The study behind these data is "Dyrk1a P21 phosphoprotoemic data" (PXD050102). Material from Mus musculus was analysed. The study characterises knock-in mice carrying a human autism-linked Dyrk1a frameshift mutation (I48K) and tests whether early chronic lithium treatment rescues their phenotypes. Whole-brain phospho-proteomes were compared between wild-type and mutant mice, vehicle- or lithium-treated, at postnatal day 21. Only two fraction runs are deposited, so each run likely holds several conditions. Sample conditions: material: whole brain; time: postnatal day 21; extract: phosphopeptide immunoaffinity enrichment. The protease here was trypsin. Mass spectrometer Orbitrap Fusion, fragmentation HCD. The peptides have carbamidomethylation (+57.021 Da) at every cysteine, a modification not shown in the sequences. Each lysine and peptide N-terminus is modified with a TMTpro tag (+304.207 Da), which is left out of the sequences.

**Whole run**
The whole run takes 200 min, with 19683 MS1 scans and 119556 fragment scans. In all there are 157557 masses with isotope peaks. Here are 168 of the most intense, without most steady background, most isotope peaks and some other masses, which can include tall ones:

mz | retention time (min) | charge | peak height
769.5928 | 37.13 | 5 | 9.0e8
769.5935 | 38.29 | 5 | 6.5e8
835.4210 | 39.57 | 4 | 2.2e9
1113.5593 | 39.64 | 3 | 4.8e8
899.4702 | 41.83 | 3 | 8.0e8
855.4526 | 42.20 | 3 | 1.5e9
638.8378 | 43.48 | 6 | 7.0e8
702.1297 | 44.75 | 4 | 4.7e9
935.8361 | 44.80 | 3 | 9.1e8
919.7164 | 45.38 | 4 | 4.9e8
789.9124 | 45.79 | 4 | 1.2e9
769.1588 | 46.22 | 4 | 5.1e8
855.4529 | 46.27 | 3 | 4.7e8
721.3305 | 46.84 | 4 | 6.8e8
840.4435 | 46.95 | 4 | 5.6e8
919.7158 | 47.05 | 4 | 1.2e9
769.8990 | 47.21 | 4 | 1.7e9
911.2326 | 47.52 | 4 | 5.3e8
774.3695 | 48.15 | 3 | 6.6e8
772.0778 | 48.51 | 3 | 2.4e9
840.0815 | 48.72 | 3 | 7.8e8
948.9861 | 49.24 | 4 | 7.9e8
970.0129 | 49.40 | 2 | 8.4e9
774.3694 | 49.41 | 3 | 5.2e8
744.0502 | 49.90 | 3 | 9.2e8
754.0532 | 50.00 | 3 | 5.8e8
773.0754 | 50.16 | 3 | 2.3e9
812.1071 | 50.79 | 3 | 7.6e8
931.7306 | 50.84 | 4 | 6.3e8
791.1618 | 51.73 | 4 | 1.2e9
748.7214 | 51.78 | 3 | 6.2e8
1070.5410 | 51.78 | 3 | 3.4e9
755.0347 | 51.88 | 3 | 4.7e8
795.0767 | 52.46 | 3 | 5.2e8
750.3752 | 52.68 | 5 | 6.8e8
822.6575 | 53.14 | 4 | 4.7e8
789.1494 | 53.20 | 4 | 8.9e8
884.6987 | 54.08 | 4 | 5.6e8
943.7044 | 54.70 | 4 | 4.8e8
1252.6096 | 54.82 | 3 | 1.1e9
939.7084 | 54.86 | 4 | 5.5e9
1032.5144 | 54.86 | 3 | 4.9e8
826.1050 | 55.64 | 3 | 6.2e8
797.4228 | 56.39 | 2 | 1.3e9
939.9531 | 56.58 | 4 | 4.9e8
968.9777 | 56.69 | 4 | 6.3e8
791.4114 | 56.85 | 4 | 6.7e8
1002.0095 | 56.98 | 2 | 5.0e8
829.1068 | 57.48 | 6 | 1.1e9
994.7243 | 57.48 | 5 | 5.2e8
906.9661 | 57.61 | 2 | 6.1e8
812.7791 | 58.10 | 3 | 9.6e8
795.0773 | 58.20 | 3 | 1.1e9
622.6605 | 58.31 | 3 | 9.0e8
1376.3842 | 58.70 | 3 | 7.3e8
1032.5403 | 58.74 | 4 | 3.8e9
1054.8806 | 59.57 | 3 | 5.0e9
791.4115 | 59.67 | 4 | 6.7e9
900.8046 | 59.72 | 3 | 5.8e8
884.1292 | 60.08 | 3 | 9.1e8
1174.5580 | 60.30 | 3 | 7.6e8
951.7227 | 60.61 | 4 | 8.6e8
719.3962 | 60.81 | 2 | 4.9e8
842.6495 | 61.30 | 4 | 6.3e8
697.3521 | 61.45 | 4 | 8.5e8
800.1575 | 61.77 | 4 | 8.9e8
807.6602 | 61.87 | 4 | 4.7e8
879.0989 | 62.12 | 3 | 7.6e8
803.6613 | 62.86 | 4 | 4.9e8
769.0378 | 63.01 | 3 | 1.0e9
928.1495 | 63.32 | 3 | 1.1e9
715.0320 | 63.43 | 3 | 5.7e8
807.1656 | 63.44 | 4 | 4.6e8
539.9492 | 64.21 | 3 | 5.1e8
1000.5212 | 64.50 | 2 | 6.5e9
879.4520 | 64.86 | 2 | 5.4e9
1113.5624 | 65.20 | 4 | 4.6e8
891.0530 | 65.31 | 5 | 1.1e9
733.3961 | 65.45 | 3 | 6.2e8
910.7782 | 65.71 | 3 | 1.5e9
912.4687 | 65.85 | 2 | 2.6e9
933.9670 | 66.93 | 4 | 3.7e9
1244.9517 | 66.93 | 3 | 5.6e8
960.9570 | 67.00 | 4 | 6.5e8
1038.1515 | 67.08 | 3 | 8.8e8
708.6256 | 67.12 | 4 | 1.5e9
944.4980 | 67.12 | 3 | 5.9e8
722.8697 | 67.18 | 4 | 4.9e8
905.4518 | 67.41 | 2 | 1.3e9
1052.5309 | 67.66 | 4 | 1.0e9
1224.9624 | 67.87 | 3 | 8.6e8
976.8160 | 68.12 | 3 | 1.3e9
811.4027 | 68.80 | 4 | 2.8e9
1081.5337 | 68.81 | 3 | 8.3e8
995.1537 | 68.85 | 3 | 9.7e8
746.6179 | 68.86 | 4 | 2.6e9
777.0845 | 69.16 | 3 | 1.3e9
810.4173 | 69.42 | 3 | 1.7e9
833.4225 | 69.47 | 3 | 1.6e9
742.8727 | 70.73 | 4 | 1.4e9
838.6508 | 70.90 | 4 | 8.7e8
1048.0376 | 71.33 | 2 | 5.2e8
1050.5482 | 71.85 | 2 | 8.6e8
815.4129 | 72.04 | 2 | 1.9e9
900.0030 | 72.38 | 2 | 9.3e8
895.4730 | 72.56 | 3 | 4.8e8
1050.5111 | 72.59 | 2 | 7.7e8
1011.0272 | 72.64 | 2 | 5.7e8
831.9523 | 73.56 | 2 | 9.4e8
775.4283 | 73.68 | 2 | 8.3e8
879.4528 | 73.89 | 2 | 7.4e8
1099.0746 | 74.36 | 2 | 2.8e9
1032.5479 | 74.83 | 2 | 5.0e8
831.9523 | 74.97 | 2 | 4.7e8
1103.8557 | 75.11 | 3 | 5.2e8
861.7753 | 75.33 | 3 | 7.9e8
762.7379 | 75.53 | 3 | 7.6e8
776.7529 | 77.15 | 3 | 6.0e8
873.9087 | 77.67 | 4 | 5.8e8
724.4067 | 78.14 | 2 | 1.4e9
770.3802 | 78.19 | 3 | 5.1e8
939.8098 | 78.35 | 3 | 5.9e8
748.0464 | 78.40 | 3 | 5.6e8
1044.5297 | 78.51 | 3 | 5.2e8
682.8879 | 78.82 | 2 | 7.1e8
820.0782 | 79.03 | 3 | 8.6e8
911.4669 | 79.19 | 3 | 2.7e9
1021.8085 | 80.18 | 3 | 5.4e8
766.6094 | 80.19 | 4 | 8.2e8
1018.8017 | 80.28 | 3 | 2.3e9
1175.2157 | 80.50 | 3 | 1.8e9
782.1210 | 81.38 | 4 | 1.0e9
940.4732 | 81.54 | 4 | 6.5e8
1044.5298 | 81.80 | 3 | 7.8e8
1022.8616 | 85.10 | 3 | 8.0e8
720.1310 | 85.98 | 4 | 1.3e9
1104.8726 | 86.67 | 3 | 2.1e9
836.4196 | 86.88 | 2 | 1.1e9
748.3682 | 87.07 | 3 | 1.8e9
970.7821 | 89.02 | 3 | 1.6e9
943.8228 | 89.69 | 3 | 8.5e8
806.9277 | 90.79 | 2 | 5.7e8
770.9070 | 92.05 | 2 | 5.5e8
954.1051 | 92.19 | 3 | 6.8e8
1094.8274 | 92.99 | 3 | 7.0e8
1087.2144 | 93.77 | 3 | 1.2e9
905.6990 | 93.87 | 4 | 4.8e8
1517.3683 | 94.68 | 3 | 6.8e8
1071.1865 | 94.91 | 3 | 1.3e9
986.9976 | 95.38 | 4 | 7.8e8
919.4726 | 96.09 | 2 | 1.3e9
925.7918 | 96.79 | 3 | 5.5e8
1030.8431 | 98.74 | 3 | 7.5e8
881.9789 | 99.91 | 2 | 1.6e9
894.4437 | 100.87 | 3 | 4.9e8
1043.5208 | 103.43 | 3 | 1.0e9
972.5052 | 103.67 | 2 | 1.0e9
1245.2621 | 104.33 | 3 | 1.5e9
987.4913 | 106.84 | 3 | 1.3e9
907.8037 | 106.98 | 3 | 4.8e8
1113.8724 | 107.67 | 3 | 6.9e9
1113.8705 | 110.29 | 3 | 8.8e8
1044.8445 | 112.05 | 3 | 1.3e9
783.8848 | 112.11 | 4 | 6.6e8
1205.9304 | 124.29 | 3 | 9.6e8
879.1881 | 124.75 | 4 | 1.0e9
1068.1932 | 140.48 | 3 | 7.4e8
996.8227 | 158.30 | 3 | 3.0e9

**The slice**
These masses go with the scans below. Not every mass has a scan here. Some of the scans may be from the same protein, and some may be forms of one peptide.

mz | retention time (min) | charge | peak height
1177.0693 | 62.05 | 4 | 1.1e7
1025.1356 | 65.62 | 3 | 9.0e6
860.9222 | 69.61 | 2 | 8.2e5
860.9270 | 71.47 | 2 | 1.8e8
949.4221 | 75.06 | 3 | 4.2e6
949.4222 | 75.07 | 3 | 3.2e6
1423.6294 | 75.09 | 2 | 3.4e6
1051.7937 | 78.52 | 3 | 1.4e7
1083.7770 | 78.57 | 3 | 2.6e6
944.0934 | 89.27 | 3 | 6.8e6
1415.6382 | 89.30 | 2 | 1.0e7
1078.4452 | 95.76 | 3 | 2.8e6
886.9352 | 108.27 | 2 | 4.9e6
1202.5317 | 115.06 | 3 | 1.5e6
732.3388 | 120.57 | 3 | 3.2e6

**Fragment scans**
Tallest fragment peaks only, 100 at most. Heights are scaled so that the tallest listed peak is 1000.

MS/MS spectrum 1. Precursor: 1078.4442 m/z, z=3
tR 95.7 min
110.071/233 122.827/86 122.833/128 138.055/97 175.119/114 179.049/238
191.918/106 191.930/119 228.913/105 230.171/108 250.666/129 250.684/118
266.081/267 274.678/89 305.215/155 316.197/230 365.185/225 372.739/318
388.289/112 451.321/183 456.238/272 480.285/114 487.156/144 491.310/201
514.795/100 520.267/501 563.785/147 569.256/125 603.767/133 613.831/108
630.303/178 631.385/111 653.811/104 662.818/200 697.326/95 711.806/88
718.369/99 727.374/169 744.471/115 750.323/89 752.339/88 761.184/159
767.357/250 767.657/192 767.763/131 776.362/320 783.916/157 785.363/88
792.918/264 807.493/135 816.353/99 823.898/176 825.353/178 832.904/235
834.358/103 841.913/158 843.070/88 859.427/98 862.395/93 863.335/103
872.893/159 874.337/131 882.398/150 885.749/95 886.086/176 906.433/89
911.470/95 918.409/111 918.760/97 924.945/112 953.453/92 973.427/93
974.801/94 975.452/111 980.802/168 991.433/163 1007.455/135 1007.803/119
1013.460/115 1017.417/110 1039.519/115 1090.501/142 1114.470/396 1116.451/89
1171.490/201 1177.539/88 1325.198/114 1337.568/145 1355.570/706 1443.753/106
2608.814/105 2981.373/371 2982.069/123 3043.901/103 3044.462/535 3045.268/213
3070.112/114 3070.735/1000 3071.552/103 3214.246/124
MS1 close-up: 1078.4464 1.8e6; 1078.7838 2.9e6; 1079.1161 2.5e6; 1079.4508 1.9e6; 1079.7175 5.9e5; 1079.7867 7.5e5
Ions assigned: 110.071 imm(H) | 179.049 y1 | 266.081 y2 | 274.678 b2^2 | 305.215 intact tag | 316.197 b3-98^2 | 365.185 b3^2 | 372.739 b4-98^2 | 456.238 b5-98^2 | 520.267 b6-98^2 | 569.256 b6^2 | 603.767 b7-98^2 | 631.385 b3-98 | 711.806 b9-98^2 | 744.471 b4-98 | 785.363 y15^2 | 834.358 b12-98^2 | 863.335 y7 | 874.337 b12-18^2 | 911.470 b5-98 | 991.433 b5-18 | 1017.417 y9 | 1114.470 y10 | 1171.490 y11 | 1337.568 y13-18 | 1355.570 y13
Call: SRT(+79.97)LS(+79.97)QS(+79.97)SESGTLPSGPPGHTMEVSC (0.30); else S(+79.97)RTLS(+79.97)QS(+79.97)SESGTLPSGPPGHTMEVSC (0.25); else SRT(+79.97)LS(+79.97)QSS(+79.97)ESGTLPSGPPGHTMEVSC (0.20); else S(+79.97)RTLS(+79.97)QSS(+79.97)ESGTLPSGPPGHTMEVSC (0.15)
The peaks do not settle the modification site.
From: Protein NDRG2 (Ndrg2, Q9QYG0)

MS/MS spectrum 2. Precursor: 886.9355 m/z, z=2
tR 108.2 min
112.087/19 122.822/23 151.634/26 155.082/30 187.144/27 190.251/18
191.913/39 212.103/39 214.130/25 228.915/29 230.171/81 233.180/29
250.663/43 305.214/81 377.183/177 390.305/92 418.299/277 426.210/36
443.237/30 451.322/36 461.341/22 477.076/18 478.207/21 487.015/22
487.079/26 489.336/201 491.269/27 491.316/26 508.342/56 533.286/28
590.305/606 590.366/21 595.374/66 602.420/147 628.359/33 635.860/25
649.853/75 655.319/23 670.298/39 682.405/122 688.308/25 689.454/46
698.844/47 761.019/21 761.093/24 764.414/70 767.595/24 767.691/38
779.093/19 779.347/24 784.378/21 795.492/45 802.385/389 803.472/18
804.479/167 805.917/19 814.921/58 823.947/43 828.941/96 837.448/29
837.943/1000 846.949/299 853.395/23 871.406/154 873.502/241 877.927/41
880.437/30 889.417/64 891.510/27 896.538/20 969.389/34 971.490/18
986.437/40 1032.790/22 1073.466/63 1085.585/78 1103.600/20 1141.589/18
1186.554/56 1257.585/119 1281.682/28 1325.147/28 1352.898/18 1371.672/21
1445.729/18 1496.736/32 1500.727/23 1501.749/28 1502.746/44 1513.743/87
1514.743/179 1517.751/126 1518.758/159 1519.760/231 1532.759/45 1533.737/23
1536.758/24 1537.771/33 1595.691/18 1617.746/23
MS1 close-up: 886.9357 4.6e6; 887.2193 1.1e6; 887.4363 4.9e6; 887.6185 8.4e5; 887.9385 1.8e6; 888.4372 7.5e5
Ions assigned: 112.087 imm(R-17) | 155.082 int. PG | 212.103 int. PGG | 214.130 int. GR | 305.214 intact tag | 377.183 y4 | 390.305 a1 | 418.299 b1 | 426.210 int. PDGR | 461.341 a2 | 489.336 b2 | 533.286 y5 | 590.305 y6 | 602.420 b3 | 649.853 b10-98^2 | 688.308 y7-17 | 689.454 b4 | 698.844 b10^2 | 784.378 y8-18 | 802.385 y8 | 804.479 b5 | 837.943 prec-98^2 | 871.406 y9-98 | 873.502 b6-98 | 877.927 prec-18^2 | 969.389 y9 | 986.437 y10-98 | 1073.466 y11-98 | 1085.585 b8-98 | 1186.554 y12-98 | 1257.585 y13-98 | 1532.759 b12-18 | 1533.737 b12-17
Call: LALSDS(+79.97)PDGRPGGF (0.99)
From: Voltage-gated potassium channel KCNC1 (Kcnc1, P15388)

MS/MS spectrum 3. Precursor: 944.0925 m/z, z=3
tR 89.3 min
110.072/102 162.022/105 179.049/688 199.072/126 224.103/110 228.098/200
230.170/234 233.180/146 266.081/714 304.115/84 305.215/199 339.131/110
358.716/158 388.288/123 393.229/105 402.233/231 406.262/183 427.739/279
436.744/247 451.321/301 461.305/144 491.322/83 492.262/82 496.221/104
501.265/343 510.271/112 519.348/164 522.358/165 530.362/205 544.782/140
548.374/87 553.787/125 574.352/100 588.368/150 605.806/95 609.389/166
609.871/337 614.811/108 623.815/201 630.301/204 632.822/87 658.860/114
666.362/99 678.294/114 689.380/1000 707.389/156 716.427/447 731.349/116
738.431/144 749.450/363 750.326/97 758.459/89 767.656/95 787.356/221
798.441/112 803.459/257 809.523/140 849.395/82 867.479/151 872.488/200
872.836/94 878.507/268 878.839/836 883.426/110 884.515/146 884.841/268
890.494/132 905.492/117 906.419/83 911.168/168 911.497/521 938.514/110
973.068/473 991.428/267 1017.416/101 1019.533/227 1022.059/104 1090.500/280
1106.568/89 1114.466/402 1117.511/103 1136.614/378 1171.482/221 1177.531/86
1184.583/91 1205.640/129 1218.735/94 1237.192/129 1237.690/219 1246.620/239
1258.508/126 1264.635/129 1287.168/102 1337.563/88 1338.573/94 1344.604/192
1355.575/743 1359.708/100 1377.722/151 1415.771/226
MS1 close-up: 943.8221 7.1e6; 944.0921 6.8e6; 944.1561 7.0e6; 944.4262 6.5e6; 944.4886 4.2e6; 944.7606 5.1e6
Ions assigned: 110.072 imm(H) | 179.049 y1 | 266.081 y2 | 304.115 int. SSE | 305.215 intact tag | 406.262 b1 | 519.348 b2 | 588.368 b3-98 | 678.294 y13^2 | 716.427 b4-98 | 803.459 b5-98 | 883.426 b5-18 | 890.494 b6-98 | 1017.416 y9 | 1019.533 b7-98 | 1106.568 b8-98 | 1114.466 y10 | 1117.511 b7 | 1171.482 y11 | 1184.583 b21-98^2 | 1258.508 y12 | 1264.635 b10-98 | 1337.563 y13-18 | 1338.573 y13-18 iso1 | 1344.604 b10-18 | 1355.575 y13 | 1377.722 b11-98
Call: TLS(+79.97)QSSESGTLPSGPPGHTMEVSC (0.98)
From: Protein NDRG2 (Ndrg2, Q9QYG0)

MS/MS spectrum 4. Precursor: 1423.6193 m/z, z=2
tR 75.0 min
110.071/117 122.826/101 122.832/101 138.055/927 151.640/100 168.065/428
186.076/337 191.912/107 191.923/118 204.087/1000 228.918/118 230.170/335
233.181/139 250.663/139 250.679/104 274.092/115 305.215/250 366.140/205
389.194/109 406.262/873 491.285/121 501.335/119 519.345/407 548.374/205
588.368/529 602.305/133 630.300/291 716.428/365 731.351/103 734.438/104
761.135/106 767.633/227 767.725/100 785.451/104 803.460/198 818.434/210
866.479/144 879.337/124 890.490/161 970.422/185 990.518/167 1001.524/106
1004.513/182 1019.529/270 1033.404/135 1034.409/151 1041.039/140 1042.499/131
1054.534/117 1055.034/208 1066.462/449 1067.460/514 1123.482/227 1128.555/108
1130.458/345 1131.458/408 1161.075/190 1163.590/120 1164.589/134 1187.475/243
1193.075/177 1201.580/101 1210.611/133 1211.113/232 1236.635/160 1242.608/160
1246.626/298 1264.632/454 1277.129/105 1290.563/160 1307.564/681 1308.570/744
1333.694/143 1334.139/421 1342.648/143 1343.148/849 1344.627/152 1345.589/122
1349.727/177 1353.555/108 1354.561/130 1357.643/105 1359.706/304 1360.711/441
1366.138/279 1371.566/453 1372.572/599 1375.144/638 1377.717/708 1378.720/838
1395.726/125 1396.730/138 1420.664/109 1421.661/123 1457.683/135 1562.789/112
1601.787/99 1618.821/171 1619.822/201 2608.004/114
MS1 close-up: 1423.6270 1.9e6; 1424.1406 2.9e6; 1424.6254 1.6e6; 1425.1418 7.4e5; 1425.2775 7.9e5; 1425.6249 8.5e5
Ions assigned: 110.071 imm(H) | 305.215 intact tag | 389.194 int. PPGH | 406.262 b1 | 501.335 b2-18 | 519.345 b2 | 588.368 b3-18 | 716.428 b4-18 | 734.438 b4 | 803.460 b5-98 | 879.337 y7 | 890.490 b6-98 | 1019.529 b7-98 | 1033.404 y9 | 1034.409 y9 iso1 | 1054.534 b19-98^2 | 1055.034 b19-98^2 iso1 | 1066.462 y10-64 | 1067.460 y10-64 iso1 | 1123.482 y11-64 | 1130.458 y10 | 1131.458 y10 iso1 | 1163.590 b9-98 | 1164.589 b9-98 iso1 | 1187.475 y11 | 1264.632 b10-98 | 1307.564 y13-64 | 1308.570 y13-64 iso1 | 1345.589 b10-17 | 1353.555 y13-18 | 1354.561 y13-18 iso1 | 1371.566 y13 | 1372.572 y13 iso1 | 1377.717 b11-98 | 1378.720 b11-98 iso1 | 1457.683 b11-18 | 1618.821 b14-98 | 1619.822 b14-98 iso1
Call: TLSQS(+79.97)SESGTLPSGPPGHTM(+15.99)EVSC (0.40); else TLSQSS(+79.97)ESGTLPSGPPGHTM(+15.99)EVSC (0.30); else TLSQSSES(+79.97)GTLPSGPPGHTM(+15.99)EVSC (0.15); else TLS(+79.97)QSSESGTLPSGPPGHTM(+15.99)EVSC (0.05)
The peaks do not settle the modification site.
From: Protein NDRG2 (Ndrg2, Q9QYG0)

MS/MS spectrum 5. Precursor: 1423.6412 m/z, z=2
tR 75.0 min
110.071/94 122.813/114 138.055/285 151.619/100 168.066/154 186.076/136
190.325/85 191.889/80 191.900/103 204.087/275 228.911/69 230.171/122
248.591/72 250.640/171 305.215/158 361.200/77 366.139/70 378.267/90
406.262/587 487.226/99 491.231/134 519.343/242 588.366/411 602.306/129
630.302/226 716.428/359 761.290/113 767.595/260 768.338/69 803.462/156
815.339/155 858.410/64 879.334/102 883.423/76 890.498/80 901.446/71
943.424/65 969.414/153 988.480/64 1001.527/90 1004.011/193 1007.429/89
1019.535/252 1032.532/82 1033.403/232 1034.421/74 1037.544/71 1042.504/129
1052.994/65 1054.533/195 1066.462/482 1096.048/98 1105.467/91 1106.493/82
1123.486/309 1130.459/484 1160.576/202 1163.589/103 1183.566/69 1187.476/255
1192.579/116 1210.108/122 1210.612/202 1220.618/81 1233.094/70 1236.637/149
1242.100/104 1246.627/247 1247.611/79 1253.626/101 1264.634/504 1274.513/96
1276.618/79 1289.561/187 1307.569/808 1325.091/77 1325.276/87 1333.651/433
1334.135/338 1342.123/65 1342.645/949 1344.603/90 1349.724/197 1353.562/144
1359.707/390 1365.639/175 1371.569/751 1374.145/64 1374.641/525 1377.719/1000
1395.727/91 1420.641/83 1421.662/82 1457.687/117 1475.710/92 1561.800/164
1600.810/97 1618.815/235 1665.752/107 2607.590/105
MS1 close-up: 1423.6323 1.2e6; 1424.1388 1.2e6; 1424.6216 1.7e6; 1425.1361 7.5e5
Compared with scan 3, the neutral mass is about 16.01 Da heavier. The peaks in common include scan 3's b1 and b2. Shifted by that mass: scan 3's y10 to 1130.459, y11 to 1187.476, y12 to 1274.513, y13 to 1371.569.
Ions assigned: 110.071 imm(H) | 305.215 intact tag | 378.267 a1 | 406.262 b1 | 519.343 b2 | 588.366 b3-98 | 716.428 b4-98 | 803.462 b5-98 | 815.339 y7-64 | 879.334 y7 | 883.423 b5-18 | 890.498 b6-98 | 901.446 b5 | 969.414 y9-64 | 988.480 b6 | 1004.011 b18-98^2 | 1019.535 b7-98 | 1033.403 y9 | 1052.994 b18^2 | 1054.533 b19-98^2 | 1066.462 y10-64 | 1123.486 y11-64 | 1130.459 y10 | 1163.589 b9-98 | 1187.476 y11 | 1192.579 b21-98^2 | 1242.100 b22-98^2 | 1264.634 b10-98 | 1274.513 y12 | 1307.569 y13-64 | 1344.603 b10-18 | 1353.562 y13-18 | 1371.569 y13 | 1374.641 prec-98^2 | 1377.719 b11-98 | 1457.687 b11-18 | 1475.710 b11 | 1561.800 b13-98 | 1618.815 b14-98 | 1665.752 y17-64
Call: TLS(+79.97)QSSESGTLPSGPPGHTM(+15.99)EVSC (0.95)
From: Protein NDRG2 (Ndrg2, Q9QYG0)

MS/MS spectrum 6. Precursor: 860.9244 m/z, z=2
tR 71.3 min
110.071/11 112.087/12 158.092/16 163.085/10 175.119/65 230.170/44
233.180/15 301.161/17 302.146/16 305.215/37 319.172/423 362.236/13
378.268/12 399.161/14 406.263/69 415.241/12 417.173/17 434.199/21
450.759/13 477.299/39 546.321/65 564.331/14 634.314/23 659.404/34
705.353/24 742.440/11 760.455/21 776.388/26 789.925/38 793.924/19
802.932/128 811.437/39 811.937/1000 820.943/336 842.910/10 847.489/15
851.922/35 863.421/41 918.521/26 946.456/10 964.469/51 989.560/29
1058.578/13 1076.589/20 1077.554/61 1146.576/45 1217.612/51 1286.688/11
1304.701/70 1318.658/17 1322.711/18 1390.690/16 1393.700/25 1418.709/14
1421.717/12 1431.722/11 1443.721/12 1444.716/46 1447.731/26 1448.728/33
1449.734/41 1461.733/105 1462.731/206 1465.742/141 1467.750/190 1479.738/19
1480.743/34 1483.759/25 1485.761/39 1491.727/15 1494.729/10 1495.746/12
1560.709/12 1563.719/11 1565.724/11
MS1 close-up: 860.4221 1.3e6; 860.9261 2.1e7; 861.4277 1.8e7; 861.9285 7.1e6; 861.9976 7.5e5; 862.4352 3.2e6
Ions assigned: 112.087 imm(R-17) | 158.092 y1-17 | 175.119 y1 | 301.161 y3-18 | 302.146 y3-17 | 305.215 intact tag | 319.172 y3 | 378.268 a1 | 406.263 b1 | 417.173 y4-17 | 434.199 y4 | 477.299 b2 | 546.321 b3-98 | 634.314 y6 | 659.404 b4-98 | 705.353 y7 | 760.455 b5-98 | 776.388 y8 | 811.937 prec-98^2 | 847.489 b6-98 | 851.922 prec-18^2 | 863.421 y9 | 918.521 b7-98 | 946.456 y10-18 | 964.469 y10 | 989.560 b8-98 | 1076.589 b9-98 | 1077.554 y11 | 1146.576 y12-98 | 1217.612 y13-98 | 1304.701 b11-98
Call: TAS(+79.97)LTSAASIDGSR (0.99)
From: Protein NDRG2 (Ndrg2, Q9QYG0)

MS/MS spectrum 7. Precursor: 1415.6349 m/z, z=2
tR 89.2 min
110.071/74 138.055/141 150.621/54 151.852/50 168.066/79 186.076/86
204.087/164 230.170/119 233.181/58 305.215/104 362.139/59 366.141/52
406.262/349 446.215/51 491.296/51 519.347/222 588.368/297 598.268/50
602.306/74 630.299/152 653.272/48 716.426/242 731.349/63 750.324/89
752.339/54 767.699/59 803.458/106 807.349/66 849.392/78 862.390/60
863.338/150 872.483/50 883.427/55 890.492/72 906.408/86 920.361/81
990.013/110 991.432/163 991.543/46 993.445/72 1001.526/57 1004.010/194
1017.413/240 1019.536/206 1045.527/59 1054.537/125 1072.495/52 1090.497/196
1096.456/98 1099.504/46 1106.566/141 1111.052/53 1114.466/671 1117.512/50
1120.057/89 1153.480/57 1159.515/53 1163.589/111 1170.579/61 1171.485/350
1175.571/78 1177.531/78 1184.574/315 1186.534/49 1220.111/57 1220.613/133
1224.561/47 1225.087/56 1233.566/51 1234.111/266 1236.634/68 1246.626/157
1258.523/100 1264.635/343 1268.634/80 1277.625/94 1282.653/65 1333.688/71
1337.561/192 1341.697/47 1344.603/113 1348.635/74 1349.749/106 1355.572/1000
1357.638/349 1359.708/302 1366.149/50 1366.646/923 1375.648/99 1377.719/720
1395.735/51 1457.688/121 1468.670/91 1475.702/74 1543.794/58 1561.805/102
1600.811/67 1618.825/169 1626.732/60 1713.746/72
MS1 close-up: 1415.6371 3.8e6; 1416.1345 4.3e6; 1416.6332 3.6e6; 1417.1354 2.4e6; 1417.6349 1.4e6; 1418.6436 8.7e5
The same neutral mass as scan 3, at another charge and at about the same time. The peaks in common include that scan's b1, b2, b7, y9, y10, y11, y12 and y13.
Ions assigned: 110.071 imm(H) | 305.215 intact tag | 362.139 int. TME | 406.262 b1 | 519.347 b2 | 588.368 b3-98 | 653.272 int. PGHTME | 716.426 b4-98 | 803.458 b5-98 | 863.338 y7 | 883.427 b5-18 | 890.492 b6-98 | 920.361 y8 | 1004.010 b18-98^2 | 1017.413 y9 | 1019.536 b7-98 | 1054.537 b19-98^2 | 1096.456 y10-18 | 1099.504 b7-18 | 1106.566 b8-98 | 1114.466 y10 | 1117.512 b7 | 1120.057 b20-98^2 | 1153.480 y11-18 | 1163.589 b9-98 | 1171.485 y11 | 1184.574 b21-98^2 | 1186.534 b8-18 | 1224.561 b21-18^2 | 1233.566 b21^2 | 1234.111 b22-98^2 | 1258.523 y12 | 1264.635 b10-98 | 1277.625 b23-98^2 | 1337.561 y13-18 | 1344.603 b10-18 | 1355.572 y13 | 1366.646 prec-98^2 | 1377.719 b11-98 | 1457.688 b11-18 | 1468.670 y14 | 1475.702 b11 | 1561.805 b13-98 | 1618.825 b14-98 | 1626.732 y16 | 1713.746 y17
Call: TLS(+79.97)QSSESGTLPSGPPGHTMEVSC (0.95)
From: Protein NDRG2 (Ndrg2, Q9QYG0)

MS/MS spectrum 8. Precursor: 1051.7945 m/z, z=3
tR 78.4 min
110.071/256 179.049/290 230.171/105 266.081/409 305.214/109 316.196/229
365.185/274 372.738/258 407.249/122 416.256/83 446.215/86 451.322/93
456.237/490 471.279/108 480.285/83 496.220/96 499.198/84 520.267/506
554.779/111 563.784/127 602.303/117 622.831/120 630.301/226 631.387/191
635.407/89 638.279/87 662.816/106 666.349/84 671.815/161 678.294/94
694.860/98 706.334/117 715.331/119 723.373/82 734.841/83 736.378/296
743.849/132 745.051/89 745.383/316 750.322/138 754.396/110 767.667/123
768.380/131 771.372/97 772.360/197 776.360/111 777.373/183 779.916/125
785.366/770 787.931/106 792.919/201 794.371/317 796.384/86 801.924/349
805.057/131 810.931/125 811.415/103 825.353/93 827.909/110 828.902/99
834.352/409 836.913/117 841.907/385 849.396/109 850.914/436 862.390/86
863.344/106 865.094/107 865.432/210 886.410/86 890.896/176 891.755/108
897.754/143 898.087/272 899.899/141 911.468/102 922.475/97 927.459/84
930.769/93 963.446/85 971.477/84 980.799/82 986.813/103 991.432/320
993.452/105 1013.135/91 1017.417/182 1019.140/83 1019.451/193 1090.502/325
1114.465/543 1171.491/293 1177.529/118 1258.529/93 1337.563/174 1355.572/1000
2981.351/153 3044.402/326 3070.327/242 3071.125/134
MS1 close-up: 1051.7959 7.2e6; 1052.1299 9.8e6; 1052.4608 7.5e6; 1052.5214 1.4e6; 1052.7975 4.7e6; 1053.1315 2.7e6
Compared with scan 3, the neutral mass is about 323.11 Da heavier. Recurring here: scan 3's y1, y2, y9, y10, y11, y12, y13 and y13^2.
Ions assigned: 110.071 imm(H) | 179.049 y1 | 266.081 y2 | 305.214 intact tag | 316.196 b3-98^2 | 365.185 b3^2 | 372.738 b4-98^2 | 456.237 b5-98^2 | 496.220 b5-18^2 | 499.198 int. HTME | 520.267 b6-98^2 | 563.784 b7-98^2 | 631.387 b3-98 | 671.815 b9-98^2 | 678.294 y13^2 | 715.331 b10-98^2 | 734.841 y14^2 | 743.849 b11-98^2 | 776.360 y15-18^2 | 785.366 y15^2 | 794.371 b12-98^2 | 834.352 b12-18^2 | 850.914 b13-98^2 | 863.344 y7 | 890.896 b13-18^2 | 899.899 b13^2 | 911.468 b5-98 | 971.477 b16-98^2 | 991.432 b5-18 | 1017.417 y9 | 1019.140 prec-98^3 | 1114.465 y10 | 1171.491 y11 | 1258.529 y12 | 1337.563 y13-18 | 1355.572 y13
Call: S(+79.97)RTLS(+79.97)QSSESGTLPSGPPGHTMEVSC (0.70); else S(+79.97)RTLSQS(+79.97)SESGTLPSGPPGHTMEVSC (0.15); else SRT(+79.97)LS(+79.97)QSSESGTLPSGPPGHTMEVSC (0.10)
The peaks do not settle the modification site.
From: Protein NDRG2 (Ndrg2, Q9QYG0)

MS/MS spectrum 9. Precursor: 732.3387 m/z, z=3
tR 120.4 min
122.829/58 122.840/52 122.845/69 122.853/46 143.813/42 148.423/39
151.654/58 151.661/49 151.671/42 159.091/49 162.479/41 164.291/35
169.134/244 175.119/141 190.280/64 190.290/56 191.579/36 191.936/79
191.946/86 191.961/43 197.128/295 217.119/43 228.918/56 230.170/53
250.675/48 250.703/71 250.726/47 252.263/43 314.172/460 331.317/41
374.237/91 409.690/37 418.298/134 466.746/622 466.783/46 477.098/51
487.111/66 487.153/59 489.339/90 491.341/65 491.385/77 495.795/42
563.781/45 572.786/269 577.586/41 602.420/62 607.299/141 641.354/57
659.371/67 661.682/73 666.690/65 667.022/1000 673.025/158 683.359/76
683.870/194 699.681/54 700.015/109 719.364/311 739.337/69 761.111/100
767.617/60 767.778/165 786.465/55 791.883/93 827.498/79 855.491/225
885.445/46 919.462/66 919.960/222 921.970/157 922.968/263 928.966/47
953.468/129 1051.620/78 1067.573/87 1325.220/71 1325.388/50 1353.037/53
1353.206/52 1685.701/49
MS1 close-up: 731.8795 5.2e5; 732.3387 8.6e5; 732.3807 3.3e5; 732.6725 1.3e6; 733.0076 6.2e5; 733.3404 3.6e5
Compared with scan 2, this peptide measures about 422.14 Da heavier. Shared peaks include that scan's b1, b2 and b3.
Ions assigned: 159.091 imm(W) | 175.119 y1 | 418.298 b1 | 466.746 y8^2 | 489.339 b2 | 563.781 y10-18^2 | 572.786 y10^2 | 602.420 b3 | 607.299 y11-98^2 | 699.681 prec-98^3 | 700.015 prec-98^3 iso1 | 719.364 y6 | 786.465 b5-98 | 953.468 b6-98
Call: LALS(+79.97)DS(+79.97)PDGRPGGFWR (0.99)
From: Voltage-gated potassium channel KCNC1 (Kcnc1, P15388)

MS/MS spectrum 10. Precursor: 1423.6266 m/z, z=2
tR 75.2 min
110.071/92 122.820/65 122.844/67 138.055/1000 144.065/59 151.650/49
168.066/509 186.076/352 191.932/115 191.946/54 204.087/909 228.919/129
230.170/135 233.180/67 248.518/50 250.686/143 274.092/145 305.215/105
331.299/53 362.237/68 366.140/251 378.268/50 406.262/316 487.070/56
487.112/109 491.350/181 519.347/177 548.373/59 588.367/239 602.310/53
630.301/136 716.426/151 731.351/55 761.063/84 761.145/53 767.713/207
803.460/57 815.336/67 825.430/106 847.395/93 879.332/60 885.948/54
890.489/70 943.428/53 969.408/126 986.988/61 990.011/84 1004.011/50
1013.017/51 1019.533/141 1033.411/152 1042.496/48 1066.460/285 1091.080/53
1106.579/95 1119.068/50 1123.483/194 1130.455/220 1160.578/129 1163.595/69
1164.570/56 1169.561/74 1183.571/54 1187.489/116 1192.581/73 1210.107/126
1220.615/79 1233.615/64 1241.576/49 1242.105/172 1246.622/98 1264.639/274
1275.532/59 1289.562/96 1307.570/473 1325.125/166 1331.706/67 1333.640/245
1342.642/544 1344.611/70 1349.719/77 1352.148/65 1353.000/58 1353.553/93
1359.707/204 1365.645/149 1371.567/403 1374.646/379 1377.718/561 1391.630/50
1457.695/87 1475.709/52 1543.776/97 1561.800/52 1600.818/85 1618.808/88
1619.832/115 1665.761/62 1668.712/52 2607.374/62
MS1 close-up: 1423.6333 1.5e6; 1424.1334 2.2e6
Same precursor as scan 5 and at about the same time. The peaks in common include scan 5's b1, b2, b11, y7, y9, y10, y11 and y13.
Ions assigned: 110.071 imm(H) | 305.215 intact tag | 378.268 a1 | 406.262 b1 | 491.350 a2 | 519.347 b2 | 588.367 b3-98 | 716.426 b4-98 | 803.460 b5-98 | 815.336 y7-64 | 879.332 y7 | 890.489 b6-98 | 969.408 y9-64 | 1004.011 b18-98^2 | 1019.533 b7-98 | 1033.411 y9 | 1066.460 y10-64 | 1106.579 b8-98 | 1123.483 y11-64 | 1130.455 y10 | 1163.595 b9-98 | 1187.489 y11 | 1192.581 b21-98^2 | 1241.576 b21^2 | 1242.105 b22-98^2 | 1264.639 b10-98 | 1307.570 y13-64 | 1344.611 b10-18 | 1353.553 y13-18 | 1371.567 y13 | 1374.646 prec-98^2 | 1377.718 b11-98 | 1391.630 prec-64^2 | 1457.695 b11-18 | 1475.709 b11 | 1561.800 b13-98 | 1618.808 b14-98 | 1665.761 y17-64
Call: TLS(+79.97)QSSESGTLPSGPPGHTM(+15.99)EVSC (0.60); else TLSQSS(+79.97)ESGTLPSGPPGHTM(+15.99)EVSC (0.15); else TLSQS(+79.97)SESGTLPSGPPGHTM(+15.99)EVSC (0.15); else TLSQSSES(+79.97)GTLPSGPPGHTM(+15.99)EVSC (0.10)
The peaks do not settle the modification site.
From: Protein NDRG2 (Ndrg2, Q9QYG0)

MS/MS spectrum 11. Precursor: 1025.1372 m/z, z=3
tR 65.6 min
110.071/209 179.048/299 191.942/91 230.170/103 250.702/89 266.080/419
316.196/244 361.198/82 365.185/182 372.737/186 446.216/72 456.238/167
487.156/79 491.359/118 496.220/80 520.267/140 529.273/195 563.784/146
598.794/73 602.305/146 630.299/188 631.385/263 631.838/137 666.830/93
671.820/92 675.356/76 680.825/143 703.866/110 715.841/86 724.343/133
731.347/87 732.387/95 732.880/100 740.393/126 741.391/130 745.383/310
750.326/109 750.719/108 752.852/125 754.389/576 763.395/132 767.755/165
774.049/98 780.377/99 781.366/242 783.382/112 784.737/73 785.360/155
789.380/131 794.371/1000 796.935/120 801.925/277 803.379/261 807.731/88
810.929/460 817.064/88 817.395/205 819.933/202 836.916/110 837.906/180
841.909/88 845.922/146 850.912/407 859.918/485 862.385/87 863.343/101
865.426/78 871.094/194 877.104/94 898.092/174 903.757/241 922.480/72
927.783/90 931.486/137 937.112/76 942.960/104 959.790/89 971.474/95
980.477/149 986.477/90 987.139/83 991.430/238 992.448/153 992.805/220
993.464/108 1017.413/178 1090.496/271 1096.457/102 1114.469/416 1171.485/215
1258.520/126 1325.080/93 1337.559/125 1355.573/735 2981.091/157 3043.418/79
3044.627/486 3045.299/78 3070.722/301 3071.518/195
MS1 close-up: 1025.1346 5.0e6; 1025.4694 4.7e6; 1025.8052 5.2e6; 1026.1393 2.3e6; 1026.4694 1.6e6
Relative to scan 3, this peptide measures about 243.13 Da heavier. Shared peaks include that scan's y1, y2, y9, y10, y11, y12 and y13.
Ions assigned: 110.071 imm(H) | 179.048 y1 | 266.080 y2 | 316.196 b3-98^2 | 365.185 b3^2 | 372.737 b4-98^2 | 456.238 b5-18^2 | 520.267 b6-18^2 | 529.273 b6^2 | 563.784 b7-18^2 | 631.385 b3-98 | 631.838 b9-98^2 | 671.820 b9-18^2 | 675.356 b10-98^2 | 680.825 b9^2 | 703.866 b11-98^2 | 724.343 b10^2 | 752.852 b11^2 | 754.389 b12-98^2 | 785.360 y15^2 | 794.371 b12-18^2 | 803.379 b12^2 | 810.929 b13-98^2 | 850.912 b13-18^2 | 859.918 b13^2 | 863.343 y7 | 931.486 b16-98^2 | 942.960 b15-18^2 | 971.474 b16-18^2 | 980.477 b16^2 | 1017.413 y9 | 1096.457 y10-18 | 1114.469 y10 | 1171.485 y11 | 1258.520 y12 | 1337.559 y13-18 | 1355.573 y13
Call: S(+79.97)RTLSQSSESGTLPSGPPGHTMEVSC (0.80); else SRT(+79.97)LSQSSESGTLPSGPPGHTMEVSC (0.20)
The peaks do not settle the modification site.
From: Protein NDRG2 (Ndrg2, Q9QYG0)

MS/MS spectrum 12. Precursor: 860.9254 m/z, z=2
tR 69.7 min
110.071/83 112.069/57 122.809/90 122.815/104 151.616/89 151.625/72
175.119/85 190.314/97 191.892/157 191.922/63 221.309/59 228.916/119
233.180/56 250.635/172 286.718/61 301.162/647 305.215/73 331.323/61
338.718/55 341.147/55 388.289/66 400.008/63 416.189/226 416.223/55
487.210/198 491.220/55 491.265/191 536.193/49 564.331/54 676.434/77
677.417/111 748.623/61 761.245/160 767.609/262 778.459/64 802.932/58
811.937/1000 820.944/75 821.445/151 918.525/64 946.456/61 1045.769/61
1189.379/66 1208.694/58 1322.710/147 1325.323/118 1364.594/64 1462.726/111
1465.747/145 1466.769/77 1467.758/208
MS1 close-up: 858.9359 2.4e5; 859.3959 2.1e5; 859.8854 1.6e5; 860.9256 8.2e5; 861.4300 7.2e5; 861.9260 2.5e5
Ions assigned: 175.119 y1 | 301.162 y3-98 | 305.215 intact tag | 416.189 y4-98 | 564.331 b3 | 677.417 b4 | 778.459 b5 | 811.937 prec-98^2 | 918.525 b7-18 | 946.456 y10-98 | 1322.710 b11
Call: TASLTSAASIDGS(+79.97)R (0.90)
From: Protein NDRG2 (Ndrg2, Q9QYG0)

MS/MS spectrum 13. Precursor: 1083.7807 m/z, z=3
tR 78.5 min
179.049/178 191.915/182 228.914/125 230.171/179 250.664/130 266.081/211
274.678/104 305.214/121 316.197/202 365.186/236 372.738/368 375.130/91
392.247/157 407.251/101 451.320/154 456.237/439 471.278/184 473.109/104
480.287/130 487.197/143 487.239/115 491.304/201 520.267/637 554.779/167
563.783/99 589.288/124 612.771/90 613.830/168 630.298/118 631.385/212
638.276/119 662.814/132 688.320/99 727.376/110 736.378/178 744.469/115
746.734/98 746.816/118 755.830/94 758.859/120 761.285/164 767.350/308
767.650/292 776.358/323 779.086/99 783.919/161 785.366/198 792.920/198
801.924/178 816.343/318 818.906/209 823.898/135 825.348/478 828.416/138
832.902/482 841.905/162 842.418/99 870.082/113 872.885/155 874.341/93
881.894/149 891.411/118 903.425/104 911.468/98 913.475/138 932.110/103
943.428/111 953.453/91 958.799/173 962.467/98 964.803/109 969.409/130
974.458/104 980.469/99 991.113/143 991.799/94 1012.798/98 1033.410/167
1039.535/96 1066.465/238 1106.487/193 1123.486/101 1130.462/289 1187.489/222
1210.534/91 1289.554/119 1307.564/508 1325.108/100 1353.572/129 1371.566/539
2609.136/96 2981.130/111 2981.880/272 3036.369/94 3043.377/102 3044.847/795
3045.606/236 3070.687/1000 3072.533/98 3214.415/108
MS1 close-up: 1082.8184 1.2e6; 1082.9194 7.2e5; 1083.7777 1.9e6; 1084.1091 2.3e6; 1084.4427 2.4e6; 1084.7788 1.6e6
Ions assigned: 179.049 y1 | 266.081 y2 | 274.678 b2^2 | 305.214 intact tag | 316.197 b3-98^2 | 365.186 b3^2 | 372.738 b4-98^2 | 392.247 b1 | 456.237 b5-98^2 | 520.267 b6-98^2 | 563.783 b7-98^2 | 612.771 b7^2 | 631.385 b3-98 | 744.469 b4-98 | 874.341 b12-18^2 | 911.468 b5-98 | 969.409 y9-64 | 1033.410 y9 | 1039.535 b6-98 | 1066.465 y10-64 | 1123.486 y11-64 | 1130.462 y10 | 1187.489 y11 | 1307.564 y13-64 | 1353.572 y13-18 | 1371.566 y13
Call: SRT(+79.97)LS(+79.97)QSSES(+79.97)GTLPSGPPGHTM(+15.99)EVSC (0.35); else SRT(+79.97)LS(+79.97)QSS(+79.97)ESGTLPSGPPGHTM(+15.99)EVSC (0.30); else SRT(+79.97)LS(+79.97)QSSESGT(+79.97)LPSGPPGHTM(+15.99)EVSC (0.25)
The peaks do not settle the modification site.
From: Protein NDRG2 (Ndrg2, Q9QYG0)

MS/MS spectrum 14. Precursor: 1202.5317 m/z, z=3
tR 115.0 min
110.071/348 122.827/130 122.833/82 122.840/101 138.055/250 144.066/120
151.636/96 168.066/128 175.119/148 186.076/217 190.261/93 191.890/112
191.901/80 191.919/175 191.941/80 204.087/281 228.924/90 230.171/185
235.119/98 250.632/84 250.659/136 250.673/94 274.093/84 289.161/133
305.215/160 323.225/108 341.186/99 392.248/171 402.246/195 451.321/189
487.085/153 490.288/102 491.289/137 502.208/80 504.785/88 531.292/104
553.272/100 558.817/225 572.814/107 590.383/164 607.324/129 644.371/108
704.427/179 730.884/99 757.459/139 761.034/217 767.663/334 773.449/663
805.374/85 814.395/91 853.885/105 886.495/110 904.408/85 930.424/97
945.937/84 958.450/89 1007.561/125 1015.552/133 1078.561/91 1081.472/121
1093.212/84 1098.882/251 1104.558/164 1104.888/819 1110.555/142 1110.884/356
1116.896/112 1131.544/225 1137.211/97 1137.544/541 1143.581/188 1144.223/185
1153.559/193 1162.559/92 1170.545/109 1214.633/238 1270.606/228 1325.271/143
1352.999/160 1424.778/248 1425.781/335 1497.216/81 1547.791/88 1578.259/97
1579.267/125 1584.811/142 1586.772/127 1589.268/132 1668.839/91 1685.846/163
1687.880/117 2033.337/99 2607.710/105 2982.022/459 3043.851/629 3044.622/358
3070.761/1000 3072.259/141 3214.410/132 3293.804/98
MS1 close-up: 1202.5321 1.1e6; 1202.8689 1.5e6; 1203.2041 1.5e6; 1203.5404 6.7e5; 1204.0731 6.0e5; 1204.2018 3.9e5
Ions assigned: 110.071 imm(H) | 175.119 y1 | 289.161 y2 | 305.215 intact tag | 392.248 b1 | 402.246 y3 | 531.292 y4 | 553.272 b7^2 | 572.814 b8-98^2 | 590.383 b3 | 644.371 y5 | 704.427 b4 | 730.884 b11-98^2 | 757.459 y6 | 773.449 b5-98 | 814.395 b12-98^2 | 886.495 y7 | 1007.561 b7-98 | 1015.552 y8 | 1214.633 y10 | 1424.778 y12 | 1425.781 y12 iso1 | 1584.811 y13
Call: SVVNS(+79.97)PHHSTQS(+79.97)DT(+79.97)CPLAQEEILEINR (0.35); else SVVNS(+79.97)PHHS(+79.97)T(+79.97)QSDTCPLAQEEILEINR (0.25); else SVVNS(+79.97)PHHS(+79.97)TQS(+79.97)DTCPLAQEEILEINR (0.25); else SVVNS(+79.97)PHHST(+79.97)QS(+79.97)DTCPLAQEEILEINR (0.10)
The peaks do not settle the modification site.
From: Voltage-gated potassium channel KCNC1 (Kcnc1, P15388)

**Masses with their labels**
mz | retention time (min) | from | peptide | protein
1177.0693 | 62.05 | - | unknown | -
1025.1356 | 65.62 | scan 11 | S(+79.97)RTLSQSSESGTLPSGPPGHTMEVSC (site uncertain) | Ndrg2
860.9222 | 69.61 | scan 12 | TASLTSAASIDGS(+79.97)R | Ndrg2
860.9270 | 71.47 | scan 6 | TAS(+79.97)LTSAASIDGSR | Ndrg2
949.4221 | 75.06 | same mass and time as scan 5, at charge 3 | TLS(+79.97)QSSESGTLPSGPPGHTM(+15.99)EVSC | Ndrg2
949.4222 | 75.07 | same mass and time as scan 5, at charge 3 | TLS(+79.97)QSSESGTLPSGPPGHTM(+15.99)EVSC | Ndrg2
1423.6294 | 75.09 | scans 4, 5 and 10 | TLS(+79.97)QSSESGTLPSGPPGHTM(+15.99)EVSC | Ndrg2
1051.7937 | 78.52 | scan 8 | S(+79.97)RTLS(+79.97)QSSESGTLPSGPPGHTMEVSC (site uncertain) | Ndrg2
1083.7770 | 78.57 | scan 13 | SRT(+79.97)LS(+79.97)QSSES(+79.97)GTLPSGPPGHTM(+15.99)EVSC (site uncertain) | Ndrg2
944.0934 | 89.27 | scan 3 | TLS(+79.97)QSSESGTLPSGPPGHTMEVSC | Ndrg2
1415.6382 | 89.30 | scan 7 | TLS(+79.97)QSSESGTLPSGPPGHTMEVSC | Ndrg2
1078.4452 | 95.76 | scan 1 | SRT(+79.97)LS(+79.97)QS(+79.97)SESGTLPSGPPGHTMEVSC (site uncertain) | Ndrg2
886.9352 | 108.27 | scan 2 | LALSDS(+79.97)PDGRPGGF | Kcnc1
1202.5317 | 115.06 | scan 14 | SVVNS(+79.97)PHHSTQS(+79.97)DT(+79.97)CPLAQEEILEINR (site uncertain) | Kcnc1
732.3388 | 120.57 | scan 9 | LALS(+79.97)DS(+79.97)PDGRPGGFWR | Kcnc1

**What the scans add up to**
- Scans 1, 3, 4, 5, 6, 7, 8, 10, 11, 12 and 13: 3 peptides of Protein NDRG2 (Ndrg2, Q9QYG0). These scans cover residues 330-343 and 346-371 of its 371 residues.
- Scans 2, 9 and 14: 3 peptides of Voltage-gated potassium channel KCNC1 (Kcnc1, P15388). These scans cover residues 155-170 and 474-500 of its 511 residues.